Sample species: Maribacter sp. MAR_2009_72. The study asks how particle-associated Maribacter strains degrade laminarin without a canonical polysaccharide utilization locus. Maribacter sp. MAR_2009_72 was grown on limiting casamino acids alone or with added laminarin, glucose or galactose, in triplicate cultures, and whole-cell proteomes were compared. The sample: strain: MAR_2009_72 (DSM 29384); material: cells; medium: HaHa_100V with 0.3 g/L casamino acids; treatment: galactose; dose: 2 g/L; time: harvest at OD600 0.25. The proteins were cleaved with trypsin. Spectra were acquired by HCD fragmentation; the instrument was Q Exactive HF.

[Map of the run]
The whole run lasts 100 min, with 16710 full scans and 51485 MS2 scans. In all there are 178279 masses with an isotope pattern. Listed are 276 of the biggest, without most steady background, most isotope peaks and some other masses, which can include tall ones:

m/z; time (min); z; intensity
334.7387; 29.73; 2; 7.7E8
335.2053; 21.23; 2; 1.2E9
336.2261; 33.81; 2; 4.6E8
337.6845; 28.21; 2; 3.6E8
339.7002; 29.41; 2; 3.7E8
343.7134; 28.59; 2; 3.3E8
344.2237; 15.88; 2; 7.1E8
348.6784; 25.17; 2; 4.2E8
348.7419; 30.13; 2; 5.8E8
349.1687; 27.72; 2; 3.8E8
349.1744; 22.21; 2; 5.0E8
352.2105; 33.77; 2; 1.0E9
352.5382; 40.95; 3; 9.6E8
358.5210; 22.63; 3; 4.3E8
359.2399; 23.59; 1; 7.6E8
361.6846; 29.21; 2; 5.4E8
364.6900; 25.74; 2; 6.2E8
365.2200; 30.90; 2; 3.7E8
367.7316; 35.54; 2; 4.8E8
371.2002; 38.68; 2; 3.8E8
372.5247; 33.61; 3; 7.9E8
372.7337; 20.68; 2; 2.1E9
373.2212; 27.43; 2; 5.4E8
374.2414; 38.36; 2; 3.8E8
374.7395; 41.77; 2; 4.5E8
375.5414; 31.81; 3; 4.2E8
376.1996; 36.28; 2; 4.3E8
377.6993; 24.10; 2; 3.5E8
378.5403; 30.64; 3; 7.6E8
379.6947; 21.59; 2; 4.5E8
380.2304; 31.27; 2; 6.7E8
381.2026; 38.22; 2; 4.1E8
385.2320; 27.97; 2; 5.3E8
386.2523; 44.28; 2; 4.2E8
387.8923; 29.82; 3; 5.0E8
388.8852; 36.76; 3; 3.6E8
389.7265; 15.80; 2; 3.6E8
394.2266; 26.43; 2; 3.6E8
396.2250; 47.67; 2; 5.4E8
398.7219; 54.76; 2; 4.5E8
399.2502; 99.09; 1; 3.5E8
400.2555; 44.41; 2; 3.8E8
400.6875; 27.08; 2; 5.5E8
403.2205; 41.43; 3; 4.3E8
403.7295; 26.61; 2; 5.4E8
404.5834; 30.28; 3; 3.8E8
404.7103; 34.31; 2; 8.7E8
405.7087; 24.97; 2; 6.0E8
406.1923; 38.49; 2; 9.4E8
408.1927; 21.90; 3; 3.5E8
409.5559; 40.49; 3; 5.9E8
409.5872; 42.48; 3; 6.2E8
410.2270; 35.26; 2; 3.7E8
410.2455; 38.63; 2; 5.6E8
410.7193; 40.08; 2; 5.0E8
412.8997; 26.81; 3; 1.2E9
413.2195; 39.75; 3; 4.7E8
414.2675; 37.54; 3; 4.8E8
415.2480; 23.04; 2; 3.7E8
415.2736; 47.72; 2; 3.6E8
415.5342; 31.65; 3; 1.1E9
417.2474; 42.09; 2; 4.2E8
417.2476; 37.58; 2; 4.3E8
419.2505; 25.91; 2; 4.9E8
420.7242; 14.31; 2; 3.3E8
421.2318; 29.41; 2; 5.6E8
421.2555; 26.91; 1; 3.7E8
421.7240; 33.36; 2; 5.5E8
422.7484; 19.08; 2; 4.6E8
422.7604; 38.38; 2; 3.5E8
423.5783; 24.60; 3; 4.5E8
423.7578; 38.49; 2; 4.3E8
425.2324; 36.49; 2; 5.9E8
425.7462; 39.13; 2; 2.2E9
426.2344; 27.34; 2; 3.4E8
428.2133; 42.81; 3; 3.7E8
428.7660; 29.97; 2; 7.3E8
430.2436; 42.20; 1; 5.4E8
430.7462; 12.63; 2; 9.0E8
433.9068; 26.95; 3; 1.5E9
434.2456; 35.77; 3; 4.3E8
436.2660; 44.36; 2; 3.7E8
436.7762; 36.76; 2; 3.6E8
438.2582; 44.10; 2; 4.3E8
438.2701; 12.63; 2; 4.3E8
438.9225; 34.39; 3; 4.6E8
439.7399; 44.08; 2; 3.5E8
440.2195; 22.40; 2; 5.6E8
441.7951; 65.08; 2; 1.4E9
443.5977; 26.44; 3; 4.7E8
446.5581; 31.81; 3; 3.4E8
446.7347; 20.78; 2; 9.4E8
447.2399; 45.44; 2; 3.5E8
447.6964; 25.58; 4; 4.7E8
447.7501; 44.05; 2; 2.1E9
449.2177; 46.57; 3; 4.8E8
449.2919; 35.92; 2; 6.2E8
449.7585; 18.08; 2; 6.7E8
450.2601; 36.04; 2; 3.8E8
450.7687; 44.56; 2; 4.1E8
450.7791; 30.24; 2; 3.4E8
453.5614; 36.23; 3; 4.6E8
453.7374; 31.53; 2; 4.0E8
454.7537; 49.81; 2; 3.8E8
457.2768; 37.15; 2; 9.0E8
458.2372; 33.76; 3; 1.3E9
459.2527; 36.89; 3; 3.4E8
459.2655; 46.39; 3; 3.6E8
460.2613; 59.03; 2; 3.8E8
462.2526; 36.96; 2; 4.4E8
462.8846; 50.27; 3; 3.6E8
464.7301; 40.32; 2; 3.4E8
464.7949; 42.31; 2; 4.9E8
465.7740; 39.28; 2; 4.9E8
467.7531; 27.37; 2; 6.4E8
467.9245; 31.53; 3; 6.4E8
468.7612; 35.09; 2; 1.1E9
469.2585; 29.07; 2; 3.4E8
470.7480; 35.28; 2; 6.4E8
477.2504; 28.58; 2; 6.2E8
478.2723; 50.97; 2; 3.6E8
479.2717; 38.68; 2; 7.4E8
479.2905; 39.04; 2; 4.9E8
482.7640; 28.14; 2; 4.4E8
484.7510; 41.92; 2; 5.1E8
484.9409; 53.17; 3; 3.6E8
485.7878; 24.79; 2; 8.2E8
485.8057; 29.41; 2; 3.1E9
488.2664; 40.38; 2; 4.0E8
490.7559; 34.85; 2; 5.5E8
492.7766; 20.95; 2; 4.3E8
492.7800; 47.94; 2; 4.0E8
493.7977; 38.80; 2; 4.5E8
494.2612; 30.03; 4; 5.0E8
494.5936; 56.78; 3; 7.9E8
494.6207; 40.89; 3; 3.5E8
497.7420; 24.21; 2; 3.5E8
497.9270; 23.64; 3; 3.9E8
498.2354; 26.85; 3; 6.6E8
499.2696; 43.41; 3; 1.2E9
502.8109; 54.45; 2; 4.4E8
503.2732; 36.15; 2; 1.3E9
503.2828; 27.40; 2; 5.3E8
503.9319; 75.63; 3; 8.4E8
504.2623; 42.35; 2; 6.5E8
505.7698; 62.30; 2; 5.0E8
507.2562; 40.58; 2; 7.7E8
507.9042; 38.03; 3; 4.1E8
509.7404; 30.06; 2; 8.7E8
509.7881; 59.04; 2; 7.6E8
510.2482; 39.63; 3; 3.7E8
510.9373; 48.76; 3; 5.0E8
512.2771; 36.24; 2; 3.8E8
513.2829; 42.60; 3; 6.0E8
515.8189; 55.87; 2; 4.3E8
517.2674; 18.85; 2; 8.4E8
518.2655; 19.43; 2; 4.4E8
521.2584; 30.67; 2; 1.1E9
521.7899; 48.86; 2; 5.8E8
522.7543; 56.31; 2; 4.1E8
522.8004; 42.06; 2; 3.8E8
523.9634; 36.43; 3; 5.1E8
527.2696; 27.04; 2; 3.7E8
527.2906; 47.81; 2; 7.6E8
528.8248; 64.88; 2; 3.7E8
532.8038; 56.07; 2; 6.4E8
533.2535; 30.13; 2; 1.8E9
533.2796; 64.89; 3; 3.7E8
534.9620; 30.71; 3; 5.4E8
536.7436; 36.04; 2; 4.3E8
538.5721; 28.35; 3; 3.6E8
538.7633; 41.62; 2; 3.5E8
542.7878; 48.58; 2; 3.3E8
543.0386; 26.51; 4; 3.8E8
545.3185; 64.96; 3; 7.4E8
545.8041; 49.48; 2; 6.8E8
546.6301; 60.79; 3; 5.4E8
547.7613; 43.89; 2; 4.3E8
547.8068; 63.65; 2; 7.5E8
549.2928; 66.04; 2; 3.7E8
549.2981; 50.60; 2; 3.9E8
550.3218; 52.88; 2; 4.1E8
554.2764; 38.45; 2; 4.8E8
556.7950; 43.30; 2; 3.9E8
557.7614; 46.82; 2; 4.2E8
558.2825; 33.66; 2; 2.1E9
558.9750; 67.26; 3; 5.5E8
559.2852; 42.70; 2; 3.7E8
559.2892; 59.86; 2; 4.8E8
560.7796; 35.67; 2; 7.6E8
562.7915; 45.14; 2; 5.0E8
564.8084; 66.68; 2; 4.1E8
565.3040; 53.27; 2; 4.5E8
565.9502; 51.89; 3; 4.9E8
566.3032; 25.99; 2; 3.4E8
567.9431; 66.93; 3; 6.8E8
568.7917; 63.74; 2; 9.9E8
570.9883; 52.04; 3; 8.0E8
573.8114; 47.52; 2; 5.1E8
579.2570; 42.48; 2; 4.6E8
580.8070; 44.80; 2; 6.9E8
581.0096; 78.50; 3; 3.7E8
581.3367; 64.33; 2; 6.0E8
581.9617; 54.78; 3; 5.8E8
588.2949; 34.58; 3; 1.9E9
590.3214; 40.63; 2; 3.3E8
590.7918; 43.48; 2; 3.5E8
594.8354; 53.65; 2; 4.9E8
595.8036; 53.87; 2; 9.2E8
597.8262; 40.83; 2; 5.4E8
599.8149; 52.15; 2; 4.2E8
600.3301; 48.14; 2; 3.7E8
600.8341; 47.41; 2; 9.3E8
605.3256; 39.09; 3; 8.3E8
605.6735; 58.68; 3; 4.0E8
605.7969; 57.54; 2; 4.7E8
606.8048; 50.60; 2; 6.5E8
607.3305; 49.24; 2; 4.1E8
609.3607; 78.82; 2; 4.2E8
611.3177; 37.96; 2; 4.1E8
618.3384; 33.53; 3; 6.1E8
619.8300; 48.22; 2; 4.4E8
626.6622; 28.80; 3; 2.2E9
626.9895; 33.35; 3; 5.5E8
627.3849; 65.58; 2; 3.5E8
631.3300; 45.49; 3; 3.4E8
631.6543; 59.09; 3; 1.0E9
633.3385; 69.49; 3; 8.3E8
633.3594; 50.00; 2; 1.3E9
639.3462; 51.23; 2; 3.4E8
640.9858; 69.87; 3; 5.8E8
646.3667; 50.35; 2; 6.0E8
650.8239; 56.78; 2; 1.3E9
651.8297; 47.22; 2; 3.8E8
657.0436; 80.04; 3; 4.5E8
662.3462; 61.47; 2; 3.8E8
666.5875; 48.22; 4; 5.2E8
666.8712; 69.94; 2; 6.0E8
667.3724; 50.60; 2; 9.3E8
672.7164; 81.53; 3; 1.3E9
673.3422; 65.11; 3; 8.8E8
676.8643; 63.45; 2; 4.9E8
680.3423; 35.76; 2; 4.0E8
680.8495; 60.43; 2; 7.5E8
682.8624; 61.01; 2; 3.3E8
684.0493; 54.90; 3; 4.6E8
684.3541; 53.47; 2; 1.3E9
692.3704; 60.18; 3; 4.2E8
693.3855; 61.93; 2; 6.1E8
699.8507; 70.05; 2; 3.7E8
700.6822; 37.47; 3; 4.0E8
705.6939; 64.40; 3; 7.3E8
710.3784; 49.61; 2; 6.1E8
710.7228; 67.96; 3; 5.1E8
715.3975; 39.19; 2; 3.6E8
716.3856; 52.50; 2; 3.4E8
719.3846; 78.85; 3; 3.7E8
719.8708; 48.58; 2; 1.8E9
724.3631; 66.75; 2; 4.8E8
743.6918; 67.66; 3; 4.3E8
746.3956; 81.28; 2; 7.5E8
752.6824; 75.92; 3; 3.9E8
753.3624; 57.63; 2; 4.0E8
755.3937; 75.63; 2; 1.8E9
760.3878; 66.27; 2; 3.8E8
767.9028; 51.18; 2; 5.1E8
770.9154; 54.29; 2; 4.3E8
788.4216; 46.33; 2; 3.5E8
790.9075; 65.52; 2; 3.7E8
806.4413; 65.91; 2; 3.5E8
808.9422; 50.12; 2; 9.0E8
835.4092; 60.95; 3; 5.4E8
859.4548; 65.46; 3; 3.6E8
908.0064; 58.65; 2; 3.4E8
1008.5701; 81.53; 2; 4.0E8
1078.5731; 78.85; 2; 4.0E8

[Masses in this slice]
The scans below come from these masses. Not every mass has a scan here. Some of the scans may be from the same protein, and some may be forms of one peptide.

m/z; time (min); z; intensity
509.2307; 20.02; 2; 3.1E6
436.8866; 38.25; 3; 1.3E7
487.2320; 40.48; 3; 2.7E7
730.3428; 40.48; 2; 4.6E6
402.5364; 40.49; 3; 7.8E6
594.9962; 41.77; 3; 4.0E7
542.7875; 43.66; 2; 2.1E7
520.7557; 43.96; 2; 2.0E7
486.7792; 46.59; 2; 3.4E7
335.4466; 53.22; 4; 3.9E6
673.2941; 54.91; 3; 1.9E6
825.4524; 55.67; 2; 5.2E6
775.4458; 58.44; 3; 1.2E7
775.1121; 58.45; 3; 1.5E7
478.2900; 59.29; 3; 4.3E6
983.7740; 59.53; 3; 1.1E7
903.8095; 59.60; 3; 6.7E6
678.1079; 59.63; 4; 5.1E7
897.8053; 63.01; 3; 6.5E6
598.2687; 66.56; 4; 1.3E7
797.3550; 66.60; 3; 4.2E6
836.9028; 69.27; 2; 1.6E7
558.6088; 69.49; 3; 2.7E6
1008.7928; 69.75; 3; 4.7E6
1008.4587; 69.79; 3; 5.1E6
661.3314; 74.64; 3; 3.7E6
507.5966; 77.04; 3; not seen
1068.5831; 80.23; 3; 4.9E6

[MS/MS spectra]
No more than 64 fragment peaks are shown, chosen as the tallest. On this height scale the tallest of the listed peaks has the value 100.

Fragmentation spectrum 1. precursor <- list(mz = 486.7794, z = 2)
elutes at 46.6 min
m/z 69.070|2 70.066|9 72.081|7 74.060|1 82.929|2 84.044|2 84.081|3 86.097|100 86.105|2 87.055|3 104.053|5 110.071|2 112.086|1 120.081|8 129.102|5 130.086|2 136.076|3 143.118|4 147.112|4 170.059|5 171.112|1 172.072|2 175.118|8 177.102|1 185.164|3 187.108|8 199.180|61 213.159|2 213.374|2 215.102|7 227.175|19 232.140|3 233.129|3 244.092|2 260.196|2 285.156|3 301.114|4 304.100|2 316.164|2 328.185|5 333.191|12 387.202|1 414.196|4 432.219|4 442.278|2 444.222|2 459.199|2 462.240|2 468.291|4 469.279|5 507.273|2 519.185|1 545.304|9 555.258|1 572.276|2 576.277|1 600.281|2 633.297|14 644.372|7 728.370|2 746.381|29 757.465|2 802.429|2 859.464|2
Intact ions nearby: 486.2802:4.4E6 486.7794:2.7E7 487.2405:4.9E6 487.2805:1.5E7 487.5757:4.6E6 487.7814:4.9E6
Identified fragments:
mz,ion
86.097,Imm-L/I
199.180,a2
746.381,y6
227.175,b2
633.297,y5
333.191,y2
129.102,y1-H2O
147.112,y1
414.196,internal IGNE
143.118,internal IG-CO
301.114,internal GNE
84.081,Imm-K-NH3
87.055,Imm-N
285.156,internal IGN
130.086,y1-NH3
859.464,y7
316.164,y2-NH3
444.222,y3-H2O
84.044,Imm-E-H2O
244.092,internal NE
728.370,y6-H2O
172.072,internal GN
576.277,y4
171.112,internal IG
ID: LIIGNEWK
P(correct): 99%
Next best: none

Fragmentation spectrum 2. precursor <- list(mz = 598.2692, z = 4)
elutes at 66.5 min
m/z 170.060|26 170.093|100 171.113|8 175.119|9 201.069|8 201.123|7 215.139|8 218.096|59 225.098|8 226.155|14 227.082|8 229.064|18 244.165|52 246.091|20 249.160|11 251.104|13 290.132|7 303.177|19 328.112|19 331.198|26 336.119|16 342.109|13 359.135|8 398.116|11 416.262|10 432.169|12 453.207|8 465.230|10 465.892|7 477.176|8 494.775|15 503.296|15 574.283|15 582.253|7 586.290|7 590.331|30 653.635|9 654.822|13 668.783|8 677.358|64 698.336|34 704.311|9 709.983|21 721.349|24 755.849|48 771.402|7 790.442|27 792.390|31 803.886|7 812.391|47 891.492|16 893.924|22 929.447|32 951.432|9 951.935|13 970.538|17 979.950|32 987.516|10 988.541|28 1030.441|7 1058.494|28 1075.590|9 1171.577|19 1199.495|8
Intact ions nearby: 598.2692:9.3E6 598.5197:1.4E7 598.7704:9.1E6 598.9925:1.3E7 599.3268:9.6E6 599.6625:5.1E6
Identified fragments:
mz,ion
218.096,a2
244.165,y2
755.849,y13++
812.391,y14++
698.336,y12++
979.950,y17++
929.447,y8
792.390,y7
1058.494,y9
331.198,y3
721.349,y6
893.924,y15++
246.091,b2
1171.577,y10
229.064,b2-NH3
336.119,internal GDY
574.283,y5
226.155,y2-H2O
654.822,y11++
951.935,y16++ 13C
432.169,b3
465.230,y8++
951.432,y16++
653.635,y17+++
225.098,internal SH
453.207,internal LDSH
359.135,internal WGD
803.886,y14-NH3++
465.892,y12+++
1030.441,b17++
586.290,y10++
ID: NMWGDYLDSHLEHAFNESPK
P(correct): 99%
Next best: none
Apparently also in the isolation window: TGLSFTLSPTLSSSLGAR, 3+, precursor 598.99. Ions: y1 175.119, y3 303.177, y4 416.262, y5 503.296, y7 677.358, y8 790.442, y9 891.492, y10 988.541

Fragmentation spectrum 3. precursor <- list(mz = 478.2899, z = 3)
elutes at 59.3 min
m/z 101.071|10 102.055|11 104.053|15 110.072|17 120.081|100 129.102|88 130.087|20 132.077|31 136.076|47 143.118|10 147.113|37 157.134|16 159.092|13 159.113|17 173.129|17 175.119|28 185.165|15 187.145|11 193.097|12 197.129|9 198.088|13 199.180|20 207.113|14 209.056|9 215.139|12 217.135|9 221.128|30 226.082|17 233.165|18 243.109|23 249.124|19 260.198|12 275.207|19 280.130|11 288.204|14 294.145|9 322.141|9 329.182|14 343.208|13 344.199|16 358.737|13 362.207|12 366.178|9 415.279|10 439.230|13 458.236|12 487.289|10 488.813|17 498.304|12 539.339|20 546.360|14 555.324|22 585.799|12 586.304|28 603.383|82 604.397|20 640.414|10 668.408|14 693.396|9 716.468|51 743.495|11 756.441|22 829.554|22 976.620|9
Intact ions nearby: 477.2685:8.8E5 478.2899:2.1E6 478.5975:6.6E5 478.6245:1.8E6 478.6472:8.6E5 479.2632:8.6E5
Identified fragments:
mz,ion
120.081,Imm-F
129.102,y1-H2O
603.383,y6
716.468,y7
147.113,y1
586.304,b5-H2O
243.109,b2
829.554,y8
130.087,y1-NH3
539.339,y10++
275.207,y2
488.813,y9++
226.082,b2-NH3
344.199,internal LTF-H2O
329.182,internal LGSA
546.360,y5
439.230,b4-H2O
358.737,y7++
362.207,internal LTF
101.071,Imm-Q
415.279,y8++
976.620,y9
ID: NQLTFLLGSALKK
P(correct): 99%
Next best: none

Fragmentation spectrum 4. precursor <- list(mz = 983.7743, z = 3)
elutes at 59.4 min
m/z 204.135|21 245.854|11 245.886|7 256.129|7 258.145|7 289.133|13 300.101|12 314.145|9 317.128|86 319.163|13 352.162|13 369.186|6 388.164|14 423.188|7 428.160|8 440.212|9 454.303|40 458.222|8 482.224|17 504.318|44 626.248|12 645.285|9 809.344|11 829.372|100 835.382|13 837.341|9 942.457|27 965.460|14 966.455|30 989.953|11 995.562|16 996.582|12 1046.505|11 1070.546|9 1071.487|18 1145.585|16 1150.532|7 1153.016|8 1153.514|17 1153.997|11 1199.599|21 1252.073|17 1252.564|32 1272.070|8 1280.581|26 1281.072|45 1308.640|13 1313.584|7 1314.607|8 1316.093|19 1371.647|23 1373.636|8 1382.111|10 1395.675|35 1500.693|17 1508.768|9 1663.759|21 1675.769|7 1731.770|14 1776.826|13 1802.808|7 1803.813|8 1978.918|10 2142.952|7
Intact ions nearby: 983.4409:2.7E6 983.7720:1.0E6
Identified fragments:
mz,ion
829.372,y7
317.128,b3
1281.072,y22++ 13C
942.457,y8
1280.581,y22++
1371.647,y12
204.135,y2
1663.759,y14
1199.599,y10
1316.093,y23++
1071.487,y18++
1153.514,y19++ 13C
1500.693,y13
1252.073,y21++
482.224,y4
388.164,b4
319.163,y3
1776.826,y15
289.133,a3
300.101,b3-NH3
626.248,b7-NH3
989.953,y17++
1978.918,y17
1070.546,y9
314.145,y5-H2O++
645.285,y5
1272.070,y22-NH3++
1314.607,y11
1153.016,y19++
428.160,b5-NH3
256.129,internal GPT
258.145,internal EK
ID: NAMAGPTYYSDLYEGDEKLPSYYDGK selected as M+2
P(correct): 99%
Next best: none

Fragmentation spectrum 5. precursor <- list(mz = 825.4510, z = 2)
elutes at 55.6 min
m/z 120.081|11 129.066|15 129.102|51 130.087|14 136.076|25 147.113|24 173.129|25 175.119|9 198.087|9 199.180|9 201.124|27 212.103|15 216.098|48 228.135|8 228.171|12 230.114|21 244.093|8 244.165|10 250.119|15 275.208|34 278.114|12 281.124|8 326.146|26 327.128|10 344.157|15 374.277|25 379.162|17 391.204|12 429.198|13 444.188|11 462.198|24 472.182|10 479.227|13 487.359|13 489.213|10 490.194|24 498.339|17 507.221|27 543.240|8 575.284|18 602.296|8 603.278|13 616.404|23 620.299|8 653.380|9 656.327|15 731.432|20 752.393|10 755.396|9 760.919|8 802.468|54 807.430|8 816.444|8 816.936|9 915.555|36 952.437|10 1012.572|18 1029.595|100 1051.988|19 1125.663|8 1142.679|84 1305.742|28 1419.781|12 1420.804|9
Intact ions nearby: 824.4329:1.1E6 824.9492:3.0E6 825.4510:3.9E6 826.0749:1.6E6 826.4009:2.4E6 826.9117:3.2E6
Identified fragments:
mz,ion
1029.595,y9
1142.679,y10
802.468,y7
129.102,y1-H2O
216.098,internal TN
915.555,y8
275.208,y2
1305.742,y11
507.221,b5
326.146,b4-H2O
374.277,y3
136.076,Imm-Y
490.194,b5-NH3
147.113,y1
616.404,y5
230.114,b3
731.432,y6
1012.572,y9-NH3
379.162,internal TNY
344.157,b4
129.066,b2
250.119,internal NY-CO
212.103,b3-H2O
130.087,y1-NH3
487.359,y4
603.278,b6-NH3
429.198,internal LADE
479.227,a5
278.114,internal NY
228.171,internal VK
1419.781,y12
489.213,b5-H2O
327.128,b4-NH3
198.087,internal TN-H2O
653.380,y11++
228.135,internal LN
816.444,precursor-NH3++
620.299,b6
760.919,y13++
602.296,b6-H2O
ID: GATNYLNLADEIVKK selected as M+1
P(correct): 99%
Next best: none

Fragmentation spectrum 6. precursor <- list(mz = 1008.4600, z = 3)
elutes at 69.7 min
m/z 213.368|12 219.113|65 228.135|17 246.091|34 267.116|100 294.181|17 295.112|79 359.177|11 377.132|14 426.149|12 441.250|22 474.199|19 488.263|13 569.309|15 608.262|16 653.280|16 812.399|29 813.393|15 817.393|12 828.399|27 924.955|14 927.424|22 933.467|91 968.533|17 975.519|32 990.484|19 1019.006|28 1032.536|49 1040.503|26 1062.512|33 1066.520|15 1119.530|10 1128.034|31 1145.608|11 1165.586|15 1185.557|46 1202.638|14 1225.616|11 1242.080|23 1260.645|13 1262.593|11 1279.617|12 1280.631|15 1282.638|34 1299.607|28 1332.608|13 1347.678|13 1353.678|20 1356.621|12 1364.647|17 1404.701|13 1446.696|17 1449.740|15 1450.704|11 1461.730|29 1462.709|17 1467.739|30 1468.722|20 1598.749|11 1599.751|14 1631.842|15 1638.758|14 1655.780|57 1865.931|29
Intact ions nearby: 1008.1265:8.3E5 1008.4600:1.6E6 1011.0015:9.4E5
Identified fragments:
mz,ion
267.116,a2
933.467,y17++
295.112,b2
1655.780,y15
1185.557,y22++
1282.638,y11
246.091,internal MN
1062.512,y20++
1128.034,y21++
1467.739,y13
812.399,y6
1865.931,y17
1019.006,y19++
828.399,y15++
1040.503,y8
1242.080,y23++
441.250,y3
927.424,y7
1353.678,y12
474.199,internal MNLD
990.484,y18++
228.135,internal NL
1364.647,y25++
294.181,y2
653.280,b5
1449.740,y13-H2O
569.309,y4
1638.758,y15-NH3
377.132,internal MMN
924.955,y17-NH3++
1599.751,y14 13C
426.149,b3
1598.749,y14
1450.704,y13-NH3
1225.616,y10
359.177,internal MNL
1119.530,y21-NH3++
ID: YMMNLDMSGNPIGMNAGGKLDNEQFFK selected as M+1
P(correct): 98%
Next best: none

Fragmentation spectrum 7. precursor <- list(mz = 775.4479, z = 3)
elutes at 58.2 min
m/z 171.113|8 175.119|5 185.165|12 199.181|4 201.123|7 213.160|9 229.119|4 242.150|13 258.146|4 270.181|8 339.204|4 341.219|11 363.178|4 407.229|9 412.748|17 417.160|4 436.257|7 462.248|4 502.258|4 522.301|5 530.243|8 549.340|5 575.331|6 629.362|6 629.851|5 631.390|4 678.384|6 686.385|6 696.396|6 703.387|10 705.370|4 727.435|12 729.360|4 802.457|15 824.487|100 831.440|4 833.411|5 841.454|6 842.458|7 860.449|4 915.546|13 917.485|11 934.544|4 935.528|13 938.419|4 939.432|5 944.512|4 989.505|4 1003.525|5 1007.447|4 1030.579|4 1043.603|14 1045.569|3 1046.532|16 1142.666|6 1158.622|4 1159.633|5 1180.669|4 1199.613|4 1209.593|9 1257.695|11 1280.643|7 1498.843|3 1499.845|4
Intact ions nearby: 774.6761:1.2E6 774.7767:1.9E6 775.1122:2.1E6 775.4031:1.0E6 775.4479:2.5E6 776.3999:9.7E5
Identified fragments:
mz,ion
824.487,y7
412.748,y7++
802.457,b7
1043.603,b9
935.528,y8-NH3
915.546,b8
242.150,internal LQ
727.435,y6
185.165,a2
1257.695,b11
341.219,b3
703.387,b6
213.160,b2
201.123,internal DL-CO
436.257,internal LQPP
575.331,b5
1142.666,b10
678.384,internal PPLQIE
549.340,internal PPLQI
522.301,b9++
339.204,internal LQP
462.248,internal PHQV
934.544,y8-H2O
229.119,internal DL
1180.669,y10
363.178,internal QPH
1499.845,b13 13C
258.146,y2-H2O
1498.843,b13
ID: VLQPHQVLQVDLQPPLQIEK selected as M+2
P(correct): 99%
Next best: none

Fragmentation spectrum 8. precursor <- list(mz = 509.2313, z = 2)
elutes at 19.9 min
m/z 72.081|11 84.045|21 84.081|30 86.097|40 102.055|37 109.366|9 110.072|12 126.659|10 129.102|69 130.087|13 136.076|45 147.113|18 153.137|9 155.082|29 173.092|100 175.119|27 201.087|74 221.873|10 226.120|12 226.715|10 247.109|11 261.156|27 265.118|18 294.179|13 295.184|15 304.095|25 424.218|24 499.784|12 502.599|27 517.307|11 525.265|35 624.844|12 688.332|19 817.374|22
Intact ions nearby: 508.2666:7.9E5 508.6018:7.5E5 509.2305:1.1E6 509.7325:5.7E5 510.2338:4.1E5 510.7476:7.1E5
Identified fragments:
mz,ion
173.092,a2
201.087,b2
129.102,y1-H2O
136.076,Imm-Y
102.055,Imm-E
525.265,y4
84.081,Imm-K-NH3
261.156,y2
424.218,y3
817.374,y6
84.045,Imm-E-H2O
688.332,y5
265.118,internal YT
147.113,y1
130.087,y1-NH3
247.109,internal YT-H2O
ID: AEEYTYNK
P(correct): 99%
Next best: none

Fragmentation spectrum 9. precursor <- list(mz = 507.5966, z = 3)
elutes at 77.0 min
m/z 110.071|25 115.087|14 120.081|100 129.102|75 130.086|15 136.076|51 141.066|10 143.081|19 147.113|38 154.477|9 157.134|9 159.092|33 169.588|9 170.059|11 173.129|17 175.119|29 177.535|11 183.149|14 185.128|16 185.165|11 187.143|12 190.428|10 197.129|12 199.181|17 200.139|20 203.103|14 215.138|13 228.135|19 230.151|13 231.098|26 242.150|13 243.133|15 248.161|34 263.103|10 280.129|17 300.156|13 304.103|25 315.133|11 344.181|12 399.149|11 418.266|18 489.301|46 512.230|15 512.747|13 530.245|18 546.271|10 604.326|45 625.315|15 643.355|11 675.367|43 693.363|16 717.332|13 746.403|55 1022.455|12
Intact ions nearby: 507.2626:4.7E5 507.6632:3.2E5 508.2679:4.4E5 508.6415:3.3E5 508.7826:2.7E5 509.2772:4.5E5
Identified fragments: no ion series assigned
ID: none found

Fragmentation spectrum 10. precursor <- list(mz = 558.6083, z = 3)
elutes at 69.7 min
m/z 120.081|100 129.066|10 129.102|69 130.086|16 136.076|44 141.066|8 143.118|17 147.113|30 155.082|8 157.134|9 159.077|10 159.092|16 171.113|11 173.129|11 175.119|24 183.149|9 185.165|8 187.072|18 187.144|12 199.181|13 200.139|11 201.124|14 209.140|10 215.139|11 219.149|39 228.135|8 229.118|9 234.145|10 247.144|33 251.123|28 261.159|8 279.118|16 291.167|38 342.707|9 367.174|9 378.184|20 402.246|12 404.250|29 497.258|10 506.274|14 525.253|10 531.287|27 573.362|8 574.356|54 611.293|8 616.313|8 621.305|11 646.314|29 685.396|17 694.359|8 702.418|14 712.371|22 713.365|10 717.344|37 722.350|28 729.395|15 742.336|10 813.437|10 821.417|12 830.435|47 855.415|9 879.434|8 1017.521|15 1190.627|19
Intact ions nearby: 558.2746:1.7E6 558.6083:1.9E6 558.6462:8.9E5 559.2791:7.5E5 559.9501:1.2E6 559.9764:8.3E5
Identified fragments:
mz,ion
120.081,Imm-F
129.102,y1-H2O
574.356,y6
219.149,a2
291.167,y3
247.144,b2
147.113,y1
404.250,y4
378.184,b3
130.086,y1-NH3
1017.521,y10
702.418,y7
234.145,y2
497.258,a4
525.253,b4
342.707,y7-H2O++
ID: FVMFMGEEQGLLGSK selected as M+1
P(correct): 99%
Next best: none

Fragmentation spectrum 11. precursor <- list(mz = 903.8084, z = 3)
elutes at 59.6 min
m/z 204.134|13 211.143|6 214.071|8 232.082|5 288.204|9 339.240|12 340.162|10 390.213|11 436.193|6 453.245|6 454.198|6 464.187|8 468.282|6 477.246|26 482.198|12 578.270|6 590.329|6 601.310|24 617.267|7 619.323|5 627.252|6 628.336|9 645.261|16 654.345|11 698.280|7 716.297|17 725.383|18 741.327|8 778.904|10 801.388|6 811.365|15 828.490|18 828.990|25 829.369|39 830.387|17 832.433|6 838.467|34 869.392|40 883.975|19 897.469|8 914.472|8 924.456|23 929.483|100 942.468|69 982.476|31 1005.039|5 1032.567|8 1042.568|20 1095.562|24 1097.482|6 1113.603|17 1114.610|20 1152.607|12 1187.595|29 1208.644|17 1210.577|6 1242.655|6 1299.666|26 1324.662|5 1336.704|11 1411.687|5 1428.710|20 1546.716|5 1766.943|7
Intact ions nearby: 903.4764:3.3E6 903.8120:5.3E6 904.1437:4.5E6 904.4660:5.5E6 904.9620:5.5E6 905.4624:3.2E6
Identified fragments:
mz,ion
929.483,y8
942.468,b8
1299.666,y12
477.246,y4
924.456,b8-H2O
1428.710,y13
1042.568,y9
1114.610,y10 13C
883.975,y16++
716.297,b6
1113.603,y10
645.261,b5
811.365,b7-H2O
204.134,y2
339.240,internal PLK
1152.607,b10
482.198,b4
654.345,internal PLKEGE
390.213,y3
340.162,internal PNQ
778.904,y14++
464.187,b4-H2O
1032.567,y19++
914.472,a8
897.469,precursor-H2O+++
1766.943,y16
617.267,a5
211.143,internal IP
590.329,y5
627.252,b5-H2O
468.282,internal PLKE
453.245,internal LPNQ
832.433,y7
1242.655,y11
1411.687,y13-NH3
ID: ENTHYALIPLKEGEALPNQISWGK selected as M+1
P(correct): 99%
Next best: none

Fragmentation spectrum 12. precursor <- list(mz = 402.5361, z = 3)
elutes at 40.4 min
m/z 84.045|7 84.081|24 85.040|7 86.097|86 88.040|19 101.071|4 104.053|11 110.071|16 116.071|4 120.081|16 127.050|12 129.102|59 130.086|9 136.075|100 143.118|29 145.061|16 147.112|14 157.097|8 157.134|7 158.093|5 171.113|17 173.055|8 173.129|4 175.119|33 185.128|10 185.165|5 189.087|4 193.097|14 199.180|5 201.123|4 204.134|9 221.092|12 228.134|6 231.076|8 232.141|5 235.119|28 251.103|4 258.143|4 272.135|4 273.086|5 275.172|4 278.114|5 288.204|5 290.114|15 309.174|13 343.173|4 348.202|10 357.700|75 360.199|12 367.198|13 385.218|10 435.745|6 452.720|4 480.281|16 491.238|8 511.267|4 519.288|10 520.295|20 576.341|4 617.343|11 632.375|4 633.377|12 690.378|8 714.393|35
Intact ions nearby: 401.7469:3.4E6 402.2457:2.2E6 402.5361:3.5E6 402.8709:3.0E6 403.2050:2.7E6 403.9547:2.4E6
Identified fragments:
mz,ion
136.075,Imm-Y
86.097,Imm-L/I
357.700,y6++
129.102,y1-H2O
714.393,y6
235.119,internal PH
84.081,Imm-K-NH3
88.040,a1
110.071,Imm-H
145.061,a2
480.281,y4
193.097,internal GY-CO
147.112,y1
367.198,y3
309.174,y5++
221.092,internal GY
617.343,y5
348.202,internal PHI
130.086,y1-NH3
204.134,y2
173.055,b2
157.097,internal GV
435.745,y8++
278.114,internal GYG
511.267,internal PHIY
ID: DGYGVPHIYGK
P(correct): 99%
Next best: none

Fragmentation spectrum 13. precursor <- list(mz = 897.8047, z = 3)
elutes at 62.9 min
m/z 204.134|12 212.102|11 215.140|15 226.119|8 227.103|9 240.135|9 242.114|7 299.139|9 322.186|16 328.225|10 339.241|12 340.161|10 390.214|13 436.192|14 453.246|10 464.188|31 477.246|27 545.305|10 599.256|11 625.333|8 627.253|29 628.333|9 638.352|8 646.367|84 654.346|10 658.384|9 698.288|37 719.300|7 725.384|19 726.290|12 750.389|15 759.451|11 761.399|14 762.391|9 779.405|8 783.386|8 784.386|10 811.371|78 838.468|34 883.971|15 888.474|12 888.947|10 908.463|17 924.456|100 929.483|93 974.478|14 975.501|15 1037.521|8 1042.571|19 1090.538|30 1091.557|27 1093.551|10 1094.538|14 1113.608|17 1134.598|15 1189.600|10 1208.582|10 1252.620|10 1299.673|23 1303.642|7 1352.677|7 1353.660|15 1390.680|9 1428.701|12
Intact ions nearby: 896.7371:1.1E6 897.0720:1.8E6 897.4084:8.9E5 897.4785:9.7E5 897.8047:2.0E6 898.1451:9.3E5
Identified fragments: no ion series assigned
ID: no peptide assigned

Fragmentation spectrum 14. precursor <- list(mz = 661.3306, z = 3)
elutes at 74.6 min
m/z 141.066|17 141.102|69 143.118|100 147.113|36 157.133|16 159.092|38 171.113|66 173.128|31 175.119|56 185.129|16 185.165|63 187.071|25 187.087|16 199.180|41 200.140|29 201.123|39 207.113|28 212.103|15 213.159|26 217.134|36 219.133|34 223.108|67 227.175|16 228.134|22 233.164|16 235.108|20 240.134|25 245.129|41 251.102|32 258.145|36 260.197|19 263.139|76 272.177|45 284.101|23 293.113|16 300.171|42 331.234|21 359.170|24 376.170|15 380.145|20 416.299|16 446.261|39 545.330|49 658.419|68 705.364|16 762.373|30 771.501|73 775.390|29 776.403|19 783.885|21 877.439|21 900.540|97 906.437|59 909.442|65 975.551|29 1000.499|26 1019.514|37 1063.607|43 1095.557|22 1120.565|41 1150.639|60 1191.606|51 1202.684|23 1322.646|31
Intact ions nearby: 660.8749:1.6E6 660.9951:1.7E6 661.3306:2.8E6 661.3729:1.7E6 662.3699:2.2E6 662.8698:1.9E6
Identified fragments:
mz,ion
906.437,y7
175.119,y1
1191.606,y10
272.177,a2
300.171,b2
1120.565,y9
159.092,Imm-W
1019.514,y8
1322.646,y11
775.390,y6
200.140,y3-NH3++
359.170,internal NPF
783.885,y13++
416.299,y3
376.170,internal PFM
ID: IWNPFMATLMDEDIKR selected as M+2
P(correct): 98%
Next best: none

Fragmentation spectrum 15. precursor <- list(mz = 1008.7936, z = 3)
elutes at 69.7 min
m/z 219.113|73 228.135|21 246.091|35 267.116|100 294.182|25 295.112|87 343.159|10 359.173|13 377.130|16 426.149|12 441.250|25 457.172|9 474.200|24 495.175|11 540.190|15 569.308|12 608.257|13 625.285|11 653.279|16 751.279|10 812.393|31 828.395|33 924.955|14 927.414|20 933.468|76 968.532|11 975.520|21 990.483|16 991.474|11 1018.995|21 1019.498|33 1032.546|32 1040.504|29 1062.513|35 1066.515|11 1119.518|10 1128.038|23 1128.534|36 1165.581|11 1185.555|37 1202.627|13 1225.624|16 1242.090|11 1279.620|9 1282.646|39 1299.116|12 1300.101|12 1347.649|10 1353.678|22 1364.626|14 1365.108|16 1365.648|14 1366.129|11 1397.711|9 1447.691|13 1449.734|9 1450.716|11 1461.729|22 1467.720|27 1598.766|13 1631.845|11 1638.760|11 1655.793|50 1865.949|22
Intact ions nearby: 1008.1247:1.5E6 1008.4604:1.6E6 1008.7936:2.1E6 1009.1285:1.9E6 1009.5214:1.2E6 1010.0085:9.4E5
Identified fragments:
mz,ion
267.116,a2
295.112,b2
933.468,y17++
1655.793,y15
1282.646,y11
1185.555,y22++
1128.534,y21++ 13C
246.091,internal MN
1062.513,y20++
1019.498,y19++ 13C
828.395,y15++
812.393,y6
1040.504,y8
1467.720,y13
294.182,y2
441.250,y3
474.200,internal MNLD
1128.038,y21++
1865.949,y17
1353.678,y12
1018.995,y19++
228.135,internal NL
927.414,y7
1225.624,y10
653.279,b5
1365.108,b25++
377.130,internal MMN
990.483,y18++
540.190,b4
924.955,y17-NH3++
1364.626,y25++
359.173,internal MNL
1598.766,y14
1299.116,y24++
569.308,y4
426.149,b3
1638.760,y15-NH3
1242.090,y23++
1450.716,y13-NH3
625.285,a5
1119.518,y21-NH3++
343.159,internal NLD
751.279,b6-NH3
1449.734,y13-H2O
ID: YMMNLDMSGNPIGMNAGGKLDNEQFFK selected as M+2
P(correct): 99%
Next best: none

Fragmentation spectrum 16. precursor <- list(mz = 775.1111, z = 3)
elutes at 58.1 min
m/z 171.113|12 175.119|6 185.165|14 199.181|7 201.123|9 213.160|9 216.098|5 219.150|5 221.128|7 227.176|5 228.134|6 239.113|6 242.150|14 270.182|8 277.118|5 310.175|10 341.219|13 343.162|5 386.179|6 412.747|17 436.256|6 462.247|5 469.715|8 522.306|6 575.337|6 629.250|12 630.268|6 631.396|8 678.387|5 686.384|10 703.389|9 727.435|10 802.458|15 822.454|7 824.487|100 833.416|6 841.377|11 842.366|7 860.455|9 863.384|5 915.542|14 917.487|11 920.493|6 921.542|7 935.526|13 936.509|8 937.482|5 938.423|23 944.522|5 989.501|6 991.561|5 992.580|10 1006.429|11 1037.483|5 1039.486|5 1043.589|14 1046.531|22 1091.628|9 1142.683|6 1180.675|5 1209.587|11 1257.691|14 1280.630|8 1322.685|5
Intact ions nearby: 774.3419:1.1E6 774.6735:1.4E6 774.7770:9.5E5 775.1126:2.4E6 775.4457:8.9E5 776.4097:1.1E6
Identified fragments:
mz,ion
824.487,y7
412.747,y7++
802.458,b7
242.150,internal LQ
185.165,a2
1043.589,b9
915.542,b8
1257.691,b11
341.219,b3
935.526,y8-NH3
727.435,y6
703.389,b6
213.160,b2
436.256,internal LQPP
575.337,b5
228.134,internal QV
1142.683,b10
522.306,b9++
678.387,internal PPLQIE
343.162,internal QVD
991.561,y17++
462.247,internal PHQV
ID: VLQPHQVLQVDLQPPLQIEK selected as M+1
P(correct): 99%
Next best: none

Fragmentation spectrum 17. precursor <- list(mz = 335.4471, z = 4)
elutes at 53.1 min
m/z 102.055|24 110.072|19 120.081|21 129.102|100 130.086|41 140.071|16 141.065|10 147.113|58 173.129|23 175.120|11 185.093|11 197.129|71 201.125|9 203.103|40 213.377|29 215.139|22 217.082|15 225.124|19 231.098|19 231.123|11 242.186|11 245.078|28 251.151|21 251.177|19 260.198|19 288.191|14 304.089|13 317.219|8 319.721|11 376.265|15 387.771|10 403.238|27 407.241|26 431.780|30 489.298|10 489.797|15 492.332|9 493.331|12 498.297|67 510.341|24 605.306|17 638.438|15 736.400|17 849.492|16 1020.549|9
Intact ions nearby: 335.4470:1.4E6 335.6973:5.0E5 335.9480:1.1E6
Identified fragments:
mz,ion
129.102,y1-H2O
498.297,y8++
147.113,y1
130.086,y1-NH3
203.103,a2
431.780,y7-H2O++
510.341,y4
102.055,Imm-E
110.072,Imm-H
251.177,y6+++
260.198,y2
231.098,b2
638.438,y5
376.265,y6++
319.721,y5++
242.186,y2-H2O
489.298,y8-H2O++
492.332,y4-H2O
ID: TELDELKHLIK
P(correct): 99%
Next best: none

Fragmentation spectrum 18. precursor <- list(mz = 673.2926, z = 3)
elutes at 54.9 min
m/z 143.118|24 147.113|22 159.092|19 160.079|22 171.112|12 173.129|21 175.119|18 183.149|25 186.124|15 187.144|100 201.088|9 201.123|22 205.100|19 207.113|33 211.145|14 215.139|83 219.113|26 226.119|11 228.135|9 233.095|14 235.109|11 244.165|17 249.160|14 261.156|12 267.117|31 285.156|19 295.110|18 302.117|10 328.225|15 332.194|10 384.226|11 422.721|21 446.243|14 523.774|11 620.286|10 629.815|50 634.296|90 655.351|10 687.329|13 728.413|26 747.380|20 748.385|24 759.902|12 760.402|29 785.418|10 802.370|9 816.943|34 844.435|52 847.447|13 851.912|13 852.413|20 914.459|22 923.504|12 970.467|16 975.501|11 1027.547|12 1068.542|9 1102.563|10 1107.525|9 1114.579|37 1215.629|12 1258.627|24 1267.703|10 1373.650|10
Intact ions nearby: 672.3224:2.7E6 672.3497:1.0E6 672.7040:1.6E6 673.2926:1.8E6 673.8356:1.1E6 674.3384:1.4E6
Identified fragments:
mz,ion
634.296,y7
844.435,y9
267.117,a2
748.385,y8 13C
147.113,y1
422.721,y9++
747.380,y8
295.110,b2
186.124,y2-H2O
261.156,y3
332.194,y4
ID: YMMNLDM[Oxidation]SGNPIGMNAGGK selected as M+1
P(correct): 55%
Next best: YMM[Oxidation]NLDMSGNPIGMNAGGK selected as M+1, probability 30%; something else, probability 15%
Positional isomers that this scan does not fully resolve.

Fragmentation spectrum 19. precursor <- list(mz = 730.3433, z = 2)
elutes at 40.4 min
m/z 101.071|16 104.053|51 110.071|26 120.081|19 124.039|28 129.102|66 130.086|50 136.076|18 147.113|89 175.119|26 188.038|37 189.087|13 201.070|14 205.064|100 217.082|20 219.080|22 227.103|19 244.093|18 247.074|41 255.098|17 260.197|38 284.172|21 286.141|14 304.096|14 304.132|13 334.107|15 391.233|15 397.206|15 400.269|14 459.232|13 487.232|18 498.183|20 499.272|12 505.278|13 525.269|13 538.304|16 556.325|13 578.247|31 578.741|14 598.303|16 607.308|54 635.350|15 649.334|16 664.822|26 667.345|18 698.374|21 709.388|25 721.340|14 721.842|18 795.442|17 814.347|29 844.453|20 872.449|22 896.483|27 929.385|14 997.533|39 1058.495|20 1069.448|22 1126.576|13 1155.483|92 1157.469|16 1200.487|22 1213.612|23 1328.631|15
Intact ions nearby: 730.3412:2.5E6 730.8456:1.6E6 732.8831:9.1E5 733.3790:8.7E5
Identified fragments:
mz,ion
147.113,y1
129.102,y1-H2O
607.308,y10++
104.053,Imm-M
130.086,y1-NH3
247.074,b2
997.533,y8
260.197,y2
896.483,y7
664.822,y11++
1213.612,y10
219.080,a2
1200.487,b10
1069.448,b9
217.082,internal SE
120.081,Imm-F
667.345,y5
721.842,precursor-H2O++ 13C
795.442,y6
538.304,y4
649.334,y5-H2O
598.303,y10-H2O++
1328.631,y11
334.107,b3
391.233,y3
721.340,precursor-H2O++
1126.576,y9
189.087,internal SE-CO
499.272,y8++
ID: MDSETTKEFMIK
P(correct): 99%
Next best: none

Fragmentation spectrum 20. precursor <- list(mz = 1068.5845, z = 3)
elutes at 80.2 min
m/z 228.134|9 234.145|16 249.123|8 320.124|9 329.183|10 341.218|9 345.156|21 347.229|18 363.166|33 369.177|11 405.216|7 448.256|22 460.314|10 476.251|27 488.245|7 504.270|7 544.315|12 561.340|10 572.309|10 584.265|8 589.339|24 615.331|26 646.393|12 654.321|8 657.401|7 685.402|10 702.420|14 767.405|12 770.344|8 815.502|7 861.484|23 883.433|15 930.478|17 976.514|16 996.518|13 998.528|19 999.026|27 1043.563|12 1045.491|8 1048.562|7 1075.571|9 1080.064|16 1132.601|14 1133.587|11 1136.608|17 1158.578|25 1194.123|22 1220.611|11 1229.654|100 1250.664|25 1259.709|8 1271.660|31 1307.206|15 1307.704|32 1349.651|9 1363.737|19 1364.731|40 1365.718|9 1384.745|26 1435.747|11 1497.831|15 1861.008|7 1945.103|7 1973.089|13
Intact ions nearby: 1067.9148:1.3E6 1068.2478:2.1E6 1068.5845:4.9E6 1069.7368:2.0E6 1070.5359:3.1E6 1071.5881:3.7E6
Identified fragments:
mz,ion
1229.654,y11
363.166,b3
1307.704,y23++ 13C
999.026,y18++ 13C
476.251,b4
615.331,y11++
1250.664,y22++
589.339,b5
861.484,y7
448.256,a4
1194.123,y21++
345.156,b3-H2O
1363.737,y24++
998.528,y18++
347.229,y3
1136.608,y20++
234.145,y2
1080.064,y19++
976.514,y8
1307.206,y23++
1132.601,y10
702.420,b6
1973.089,b17
646.393,y5
369.177,internal PGVD
572.309,b5-NH3
329.183,internal TNI
685.402,b6-NH3
460.314,y4
561.340,a5
228.134,internal NI
341.218,internal NIL
1075.571,y9
584.265,internal PGVDSQ
654.321,internal PAREEA
249.123,b2
815.502,b7
ID: FTNILLLDIYPAREEAIPGVDSQWLLSK selected as M+2
P(correct): 99%
Next best: none

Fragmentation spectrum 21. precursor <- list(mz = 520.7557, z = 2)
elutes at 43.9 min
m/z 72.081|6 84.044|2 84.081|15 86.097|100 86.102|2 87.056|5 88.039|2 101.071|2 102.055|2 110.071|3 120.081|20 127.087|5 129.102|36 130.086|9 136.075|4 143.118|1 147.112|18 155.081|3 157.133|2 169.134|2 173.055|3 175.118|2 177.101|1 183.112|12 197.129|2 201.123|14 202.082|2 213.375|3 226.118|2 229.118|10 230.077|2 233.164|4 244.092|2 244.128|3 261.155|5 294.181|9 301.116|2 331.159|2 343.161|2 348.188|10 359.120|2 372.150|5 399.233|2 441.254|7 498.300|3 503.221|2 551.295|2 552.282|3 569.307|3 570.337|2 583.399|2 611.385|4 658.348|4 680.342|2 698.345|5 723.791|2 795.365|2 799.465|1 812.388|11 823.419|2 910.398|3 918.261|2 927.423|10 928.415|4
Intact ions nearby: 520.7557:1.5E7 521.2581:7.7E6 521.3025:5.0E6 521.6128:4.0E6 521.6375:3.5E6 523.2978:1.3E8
Identified fragments:
mz,ion
86.097,Imm-L/I
129.102,y1-H2O
120.081,Imm-F
147.112,y1
84.081,Imm-K-NH3
201.123,a2
812.388,y6
927.423,y7
229.118,b2
294.181,y2
130.086,y1-NH3
441.254,y3
87.056,Imm-N
372.150,internal NEQ
698.345,y5
569.307,y4
552.282,y4-NH3
910.398,y7-NH3
101.071,Imm-Q
359.120,internal DNE
102.055,Imm-E
230.077,internal DN
244.092,internal NE
795.365,y6-NH3
551.295,y4-H2O
680.342,y5-H2O
84.044,Imm-E-H2O
343.161,b3
88.039,Imm-D
202.082,internal DN-CO
ID: LDNEQFFK
P(correct): 99%
Next best: none
Apparently also in the isolation window: RLEVLKEEGITFK, 3+, precursor 521.30. Ions: b3 399.233, b4 498.300, b5 611.385, y7 823.419

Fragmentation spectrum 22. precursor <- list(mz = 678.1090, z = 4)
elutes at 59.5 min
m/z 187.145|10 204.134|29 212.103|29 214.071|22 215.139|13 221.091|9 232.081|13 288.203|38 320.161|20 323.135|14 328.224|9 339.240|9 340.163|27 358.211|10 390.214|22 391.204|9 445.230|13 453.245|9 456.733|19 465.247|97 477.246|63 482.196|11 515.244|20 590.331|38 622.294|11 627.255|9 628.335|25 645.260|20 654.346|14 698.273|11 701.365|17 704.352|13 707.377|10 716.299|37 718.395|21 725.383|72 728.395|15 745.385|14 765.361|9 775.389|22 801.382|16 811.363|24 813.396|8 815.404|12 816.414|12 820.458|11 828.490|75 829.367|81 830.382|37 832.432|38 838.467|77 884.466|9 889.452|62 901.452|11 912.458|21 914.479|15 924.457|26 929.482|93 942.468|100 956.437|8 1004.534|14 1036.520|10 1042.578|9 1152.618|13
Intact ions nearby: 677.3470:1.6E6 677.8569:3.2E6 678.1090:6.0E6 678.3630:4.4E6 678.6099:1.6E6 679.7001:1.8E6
Identified fragments:
mz,ion
942.468,b8
465.247,y8++
929.482,y8
477.246,y4
590.331,y5
832.432,y7
716.299,b6
204.134,y2
212.103,internal PN
340.163,internal PNQ
924.457,b8-H2O
390.214,y3
718.395,y6
912.458,y8-NH3
645.260,b5
456.733,y8-NH3++
701.365,y6-NH3
914.479,a8
323.135,b5++
654.346,internal PLKEGE
816.414,y7-NH3 13C
815.404,y7-NH3
482.196,b4
627.255,b5-H2O
453.245,internal LPNQ
1042.578,y9
339.240,internal PLK
ID: ENTHYALIPLKEGEALPNQISWGK selected as M+1
P(correct): 99%
Next best: none

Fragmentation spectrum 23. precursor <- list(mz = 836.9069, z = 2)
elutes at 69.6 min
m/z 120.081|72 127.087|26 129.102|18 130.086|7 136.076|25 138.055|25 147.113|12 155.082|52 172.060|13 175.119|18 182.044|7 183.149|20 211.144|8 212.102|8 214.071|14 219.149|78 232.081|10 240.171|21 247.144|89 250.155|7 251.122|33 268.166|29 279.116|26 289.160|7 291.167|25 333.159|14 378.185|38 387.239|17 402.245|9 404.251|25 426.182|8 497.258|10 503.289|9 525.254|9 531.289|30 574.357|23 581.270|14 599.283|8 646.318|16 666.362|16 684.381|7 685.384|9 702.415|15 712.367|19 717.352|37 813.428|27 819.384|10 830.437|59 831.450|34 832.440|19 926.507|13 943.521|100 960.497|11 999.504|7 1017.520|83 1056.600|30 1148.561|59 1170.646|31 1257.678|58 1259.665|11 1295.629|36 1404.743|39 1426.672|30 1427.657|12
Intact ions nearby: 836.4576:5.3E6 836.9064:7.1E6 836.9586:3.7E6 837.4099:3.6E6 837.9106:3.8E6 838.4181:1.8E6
Identified fragments:
mz,ion
247.144,b2
1017.520,y10
219.149,a2
120.081,Imm-F
1148.561,y11
378.185,b3
1295.629,y12
831.450,y8
1426.672,y13
291.167,y3
404.251,y4
574.357,y6
129.102,y1-H2O
702.415,y7
147.113,y1
960.497,y9
497.258,a4
685.384,y7-NH3
525.254,b4
130.086,y1-NH3
999.504,y10-H2O
ID: FVMFMGEEQGLLGSK
P(correct): 99%
Next best: none
Apparently also in the isolation window: GPIFSNIILADEINR, 2+, precursor 836.46. Ions: b2 155.082, y1 175.119, b3 268.166, y2 289.160, y3 402.245, y4 531.289, y5 646.318, y6 717.352, y7 830.437, y8 943.521, y9 1056.600, y10 1170.646, y11 1257.678, y12 1404.743

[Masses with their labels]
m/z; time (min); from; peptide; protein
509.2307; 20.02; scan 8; AEEYTYNK; Carboxypeptidase Q (A0ABY0UWK1)
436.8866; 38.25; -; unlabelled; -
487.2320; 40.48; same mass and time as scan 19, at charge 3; MDSETTKEFMIK; Carboxypeptidase Q (A0ABY0UWK1)
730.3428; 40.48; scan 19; MDSETTKEFMIK; Carboxypeptidase Q (A0ABY0UWK1)
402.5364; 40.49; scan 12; DGYGVPHIYGK; -
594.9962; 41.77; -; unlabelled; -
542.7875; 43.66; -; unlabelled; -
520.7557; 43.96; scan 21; LDNEQFFK; Carboxypeptidase Q (A0ABY0UWK1)
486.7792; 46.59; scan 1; LIIGNEWK; Carboxypeptidase Q (A0ABY0UWK1)
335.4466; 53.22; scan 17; TELDELKHLIK; -
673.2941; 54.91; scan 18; YMMNLDM[Oxidation]SGNPIGMNAGGK selected as M+1 (uncertain); Carboxypeptidase Q (A0ABY0UWK1), if the peptide is right
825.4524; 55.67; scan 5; GATNYLNLADEIVKK selected as M+1; -
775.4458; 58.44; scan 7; VLQPHQVLQVDLQPPLQIEK selected as M+2; -
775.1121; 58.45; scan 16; VLQPHQVLQVDLQPPLQIEK selected as M+1; -
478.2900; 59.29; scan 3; NQLTFLLGSALKK; -
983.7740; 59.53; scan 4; NAMAGPTYYSDLYEGDEKLPSYYDGK selected as M+2; -
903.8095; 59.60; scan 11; ENTHYALIPLKEGEALPNQISWGK selected as M+1; -
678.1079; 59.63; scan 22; ENTHYALIPLKEGEALPNQISWGK selected as M+1; -
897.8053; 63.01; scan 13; unlabelled; -
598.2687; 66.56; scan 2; NMWGDYLDSHLEHAFNESPK; -
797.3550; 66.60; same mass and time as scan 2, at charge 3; NMWGDYLDSHLEHAFNESPK; -
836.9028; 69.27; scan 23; FVMFMGEEQGLLGSK; Carboxypeptidase Q (A0ABY0UWK1)
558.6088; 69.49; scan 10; FVMFMGEEQGLLGSK selected as M+1; Carboxypeptidase Q (A0ABY0UWK1)
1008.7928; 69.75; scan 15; YMMNLDMSGNPIGMNAGGKLDNEQFFK selected as M+2; Carboxypeptidase Q (A0ABY0UWK1)
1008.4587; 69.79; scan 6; YMMNLDMSGNPIGMNAGGKLDNEQFFK selected as M+1; Carboxypeptidase Q (A0ABY0UWK1)
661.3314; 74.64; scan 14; IWNPFMATLMDEDIKR selected as M+2; -
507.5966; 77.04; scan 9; unlabelled; -
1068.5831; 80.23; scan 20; FTNILLLDIYPAREEAIPGVDSQWLLSK selected as M+2; -

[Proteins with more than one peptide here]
- Scans 1, 6, 8, 10, 15, 19, 21 and 23: 6 peptides of Carboxypeptidase Q (SAMN05192545_3295, A0ABY0UWK1, Maribacter dokdonensis). These scans cover residues 67-74, 306-320, 337-363, 455-466 and 473-480 of its 483 residues. Scan 18 may belong here too.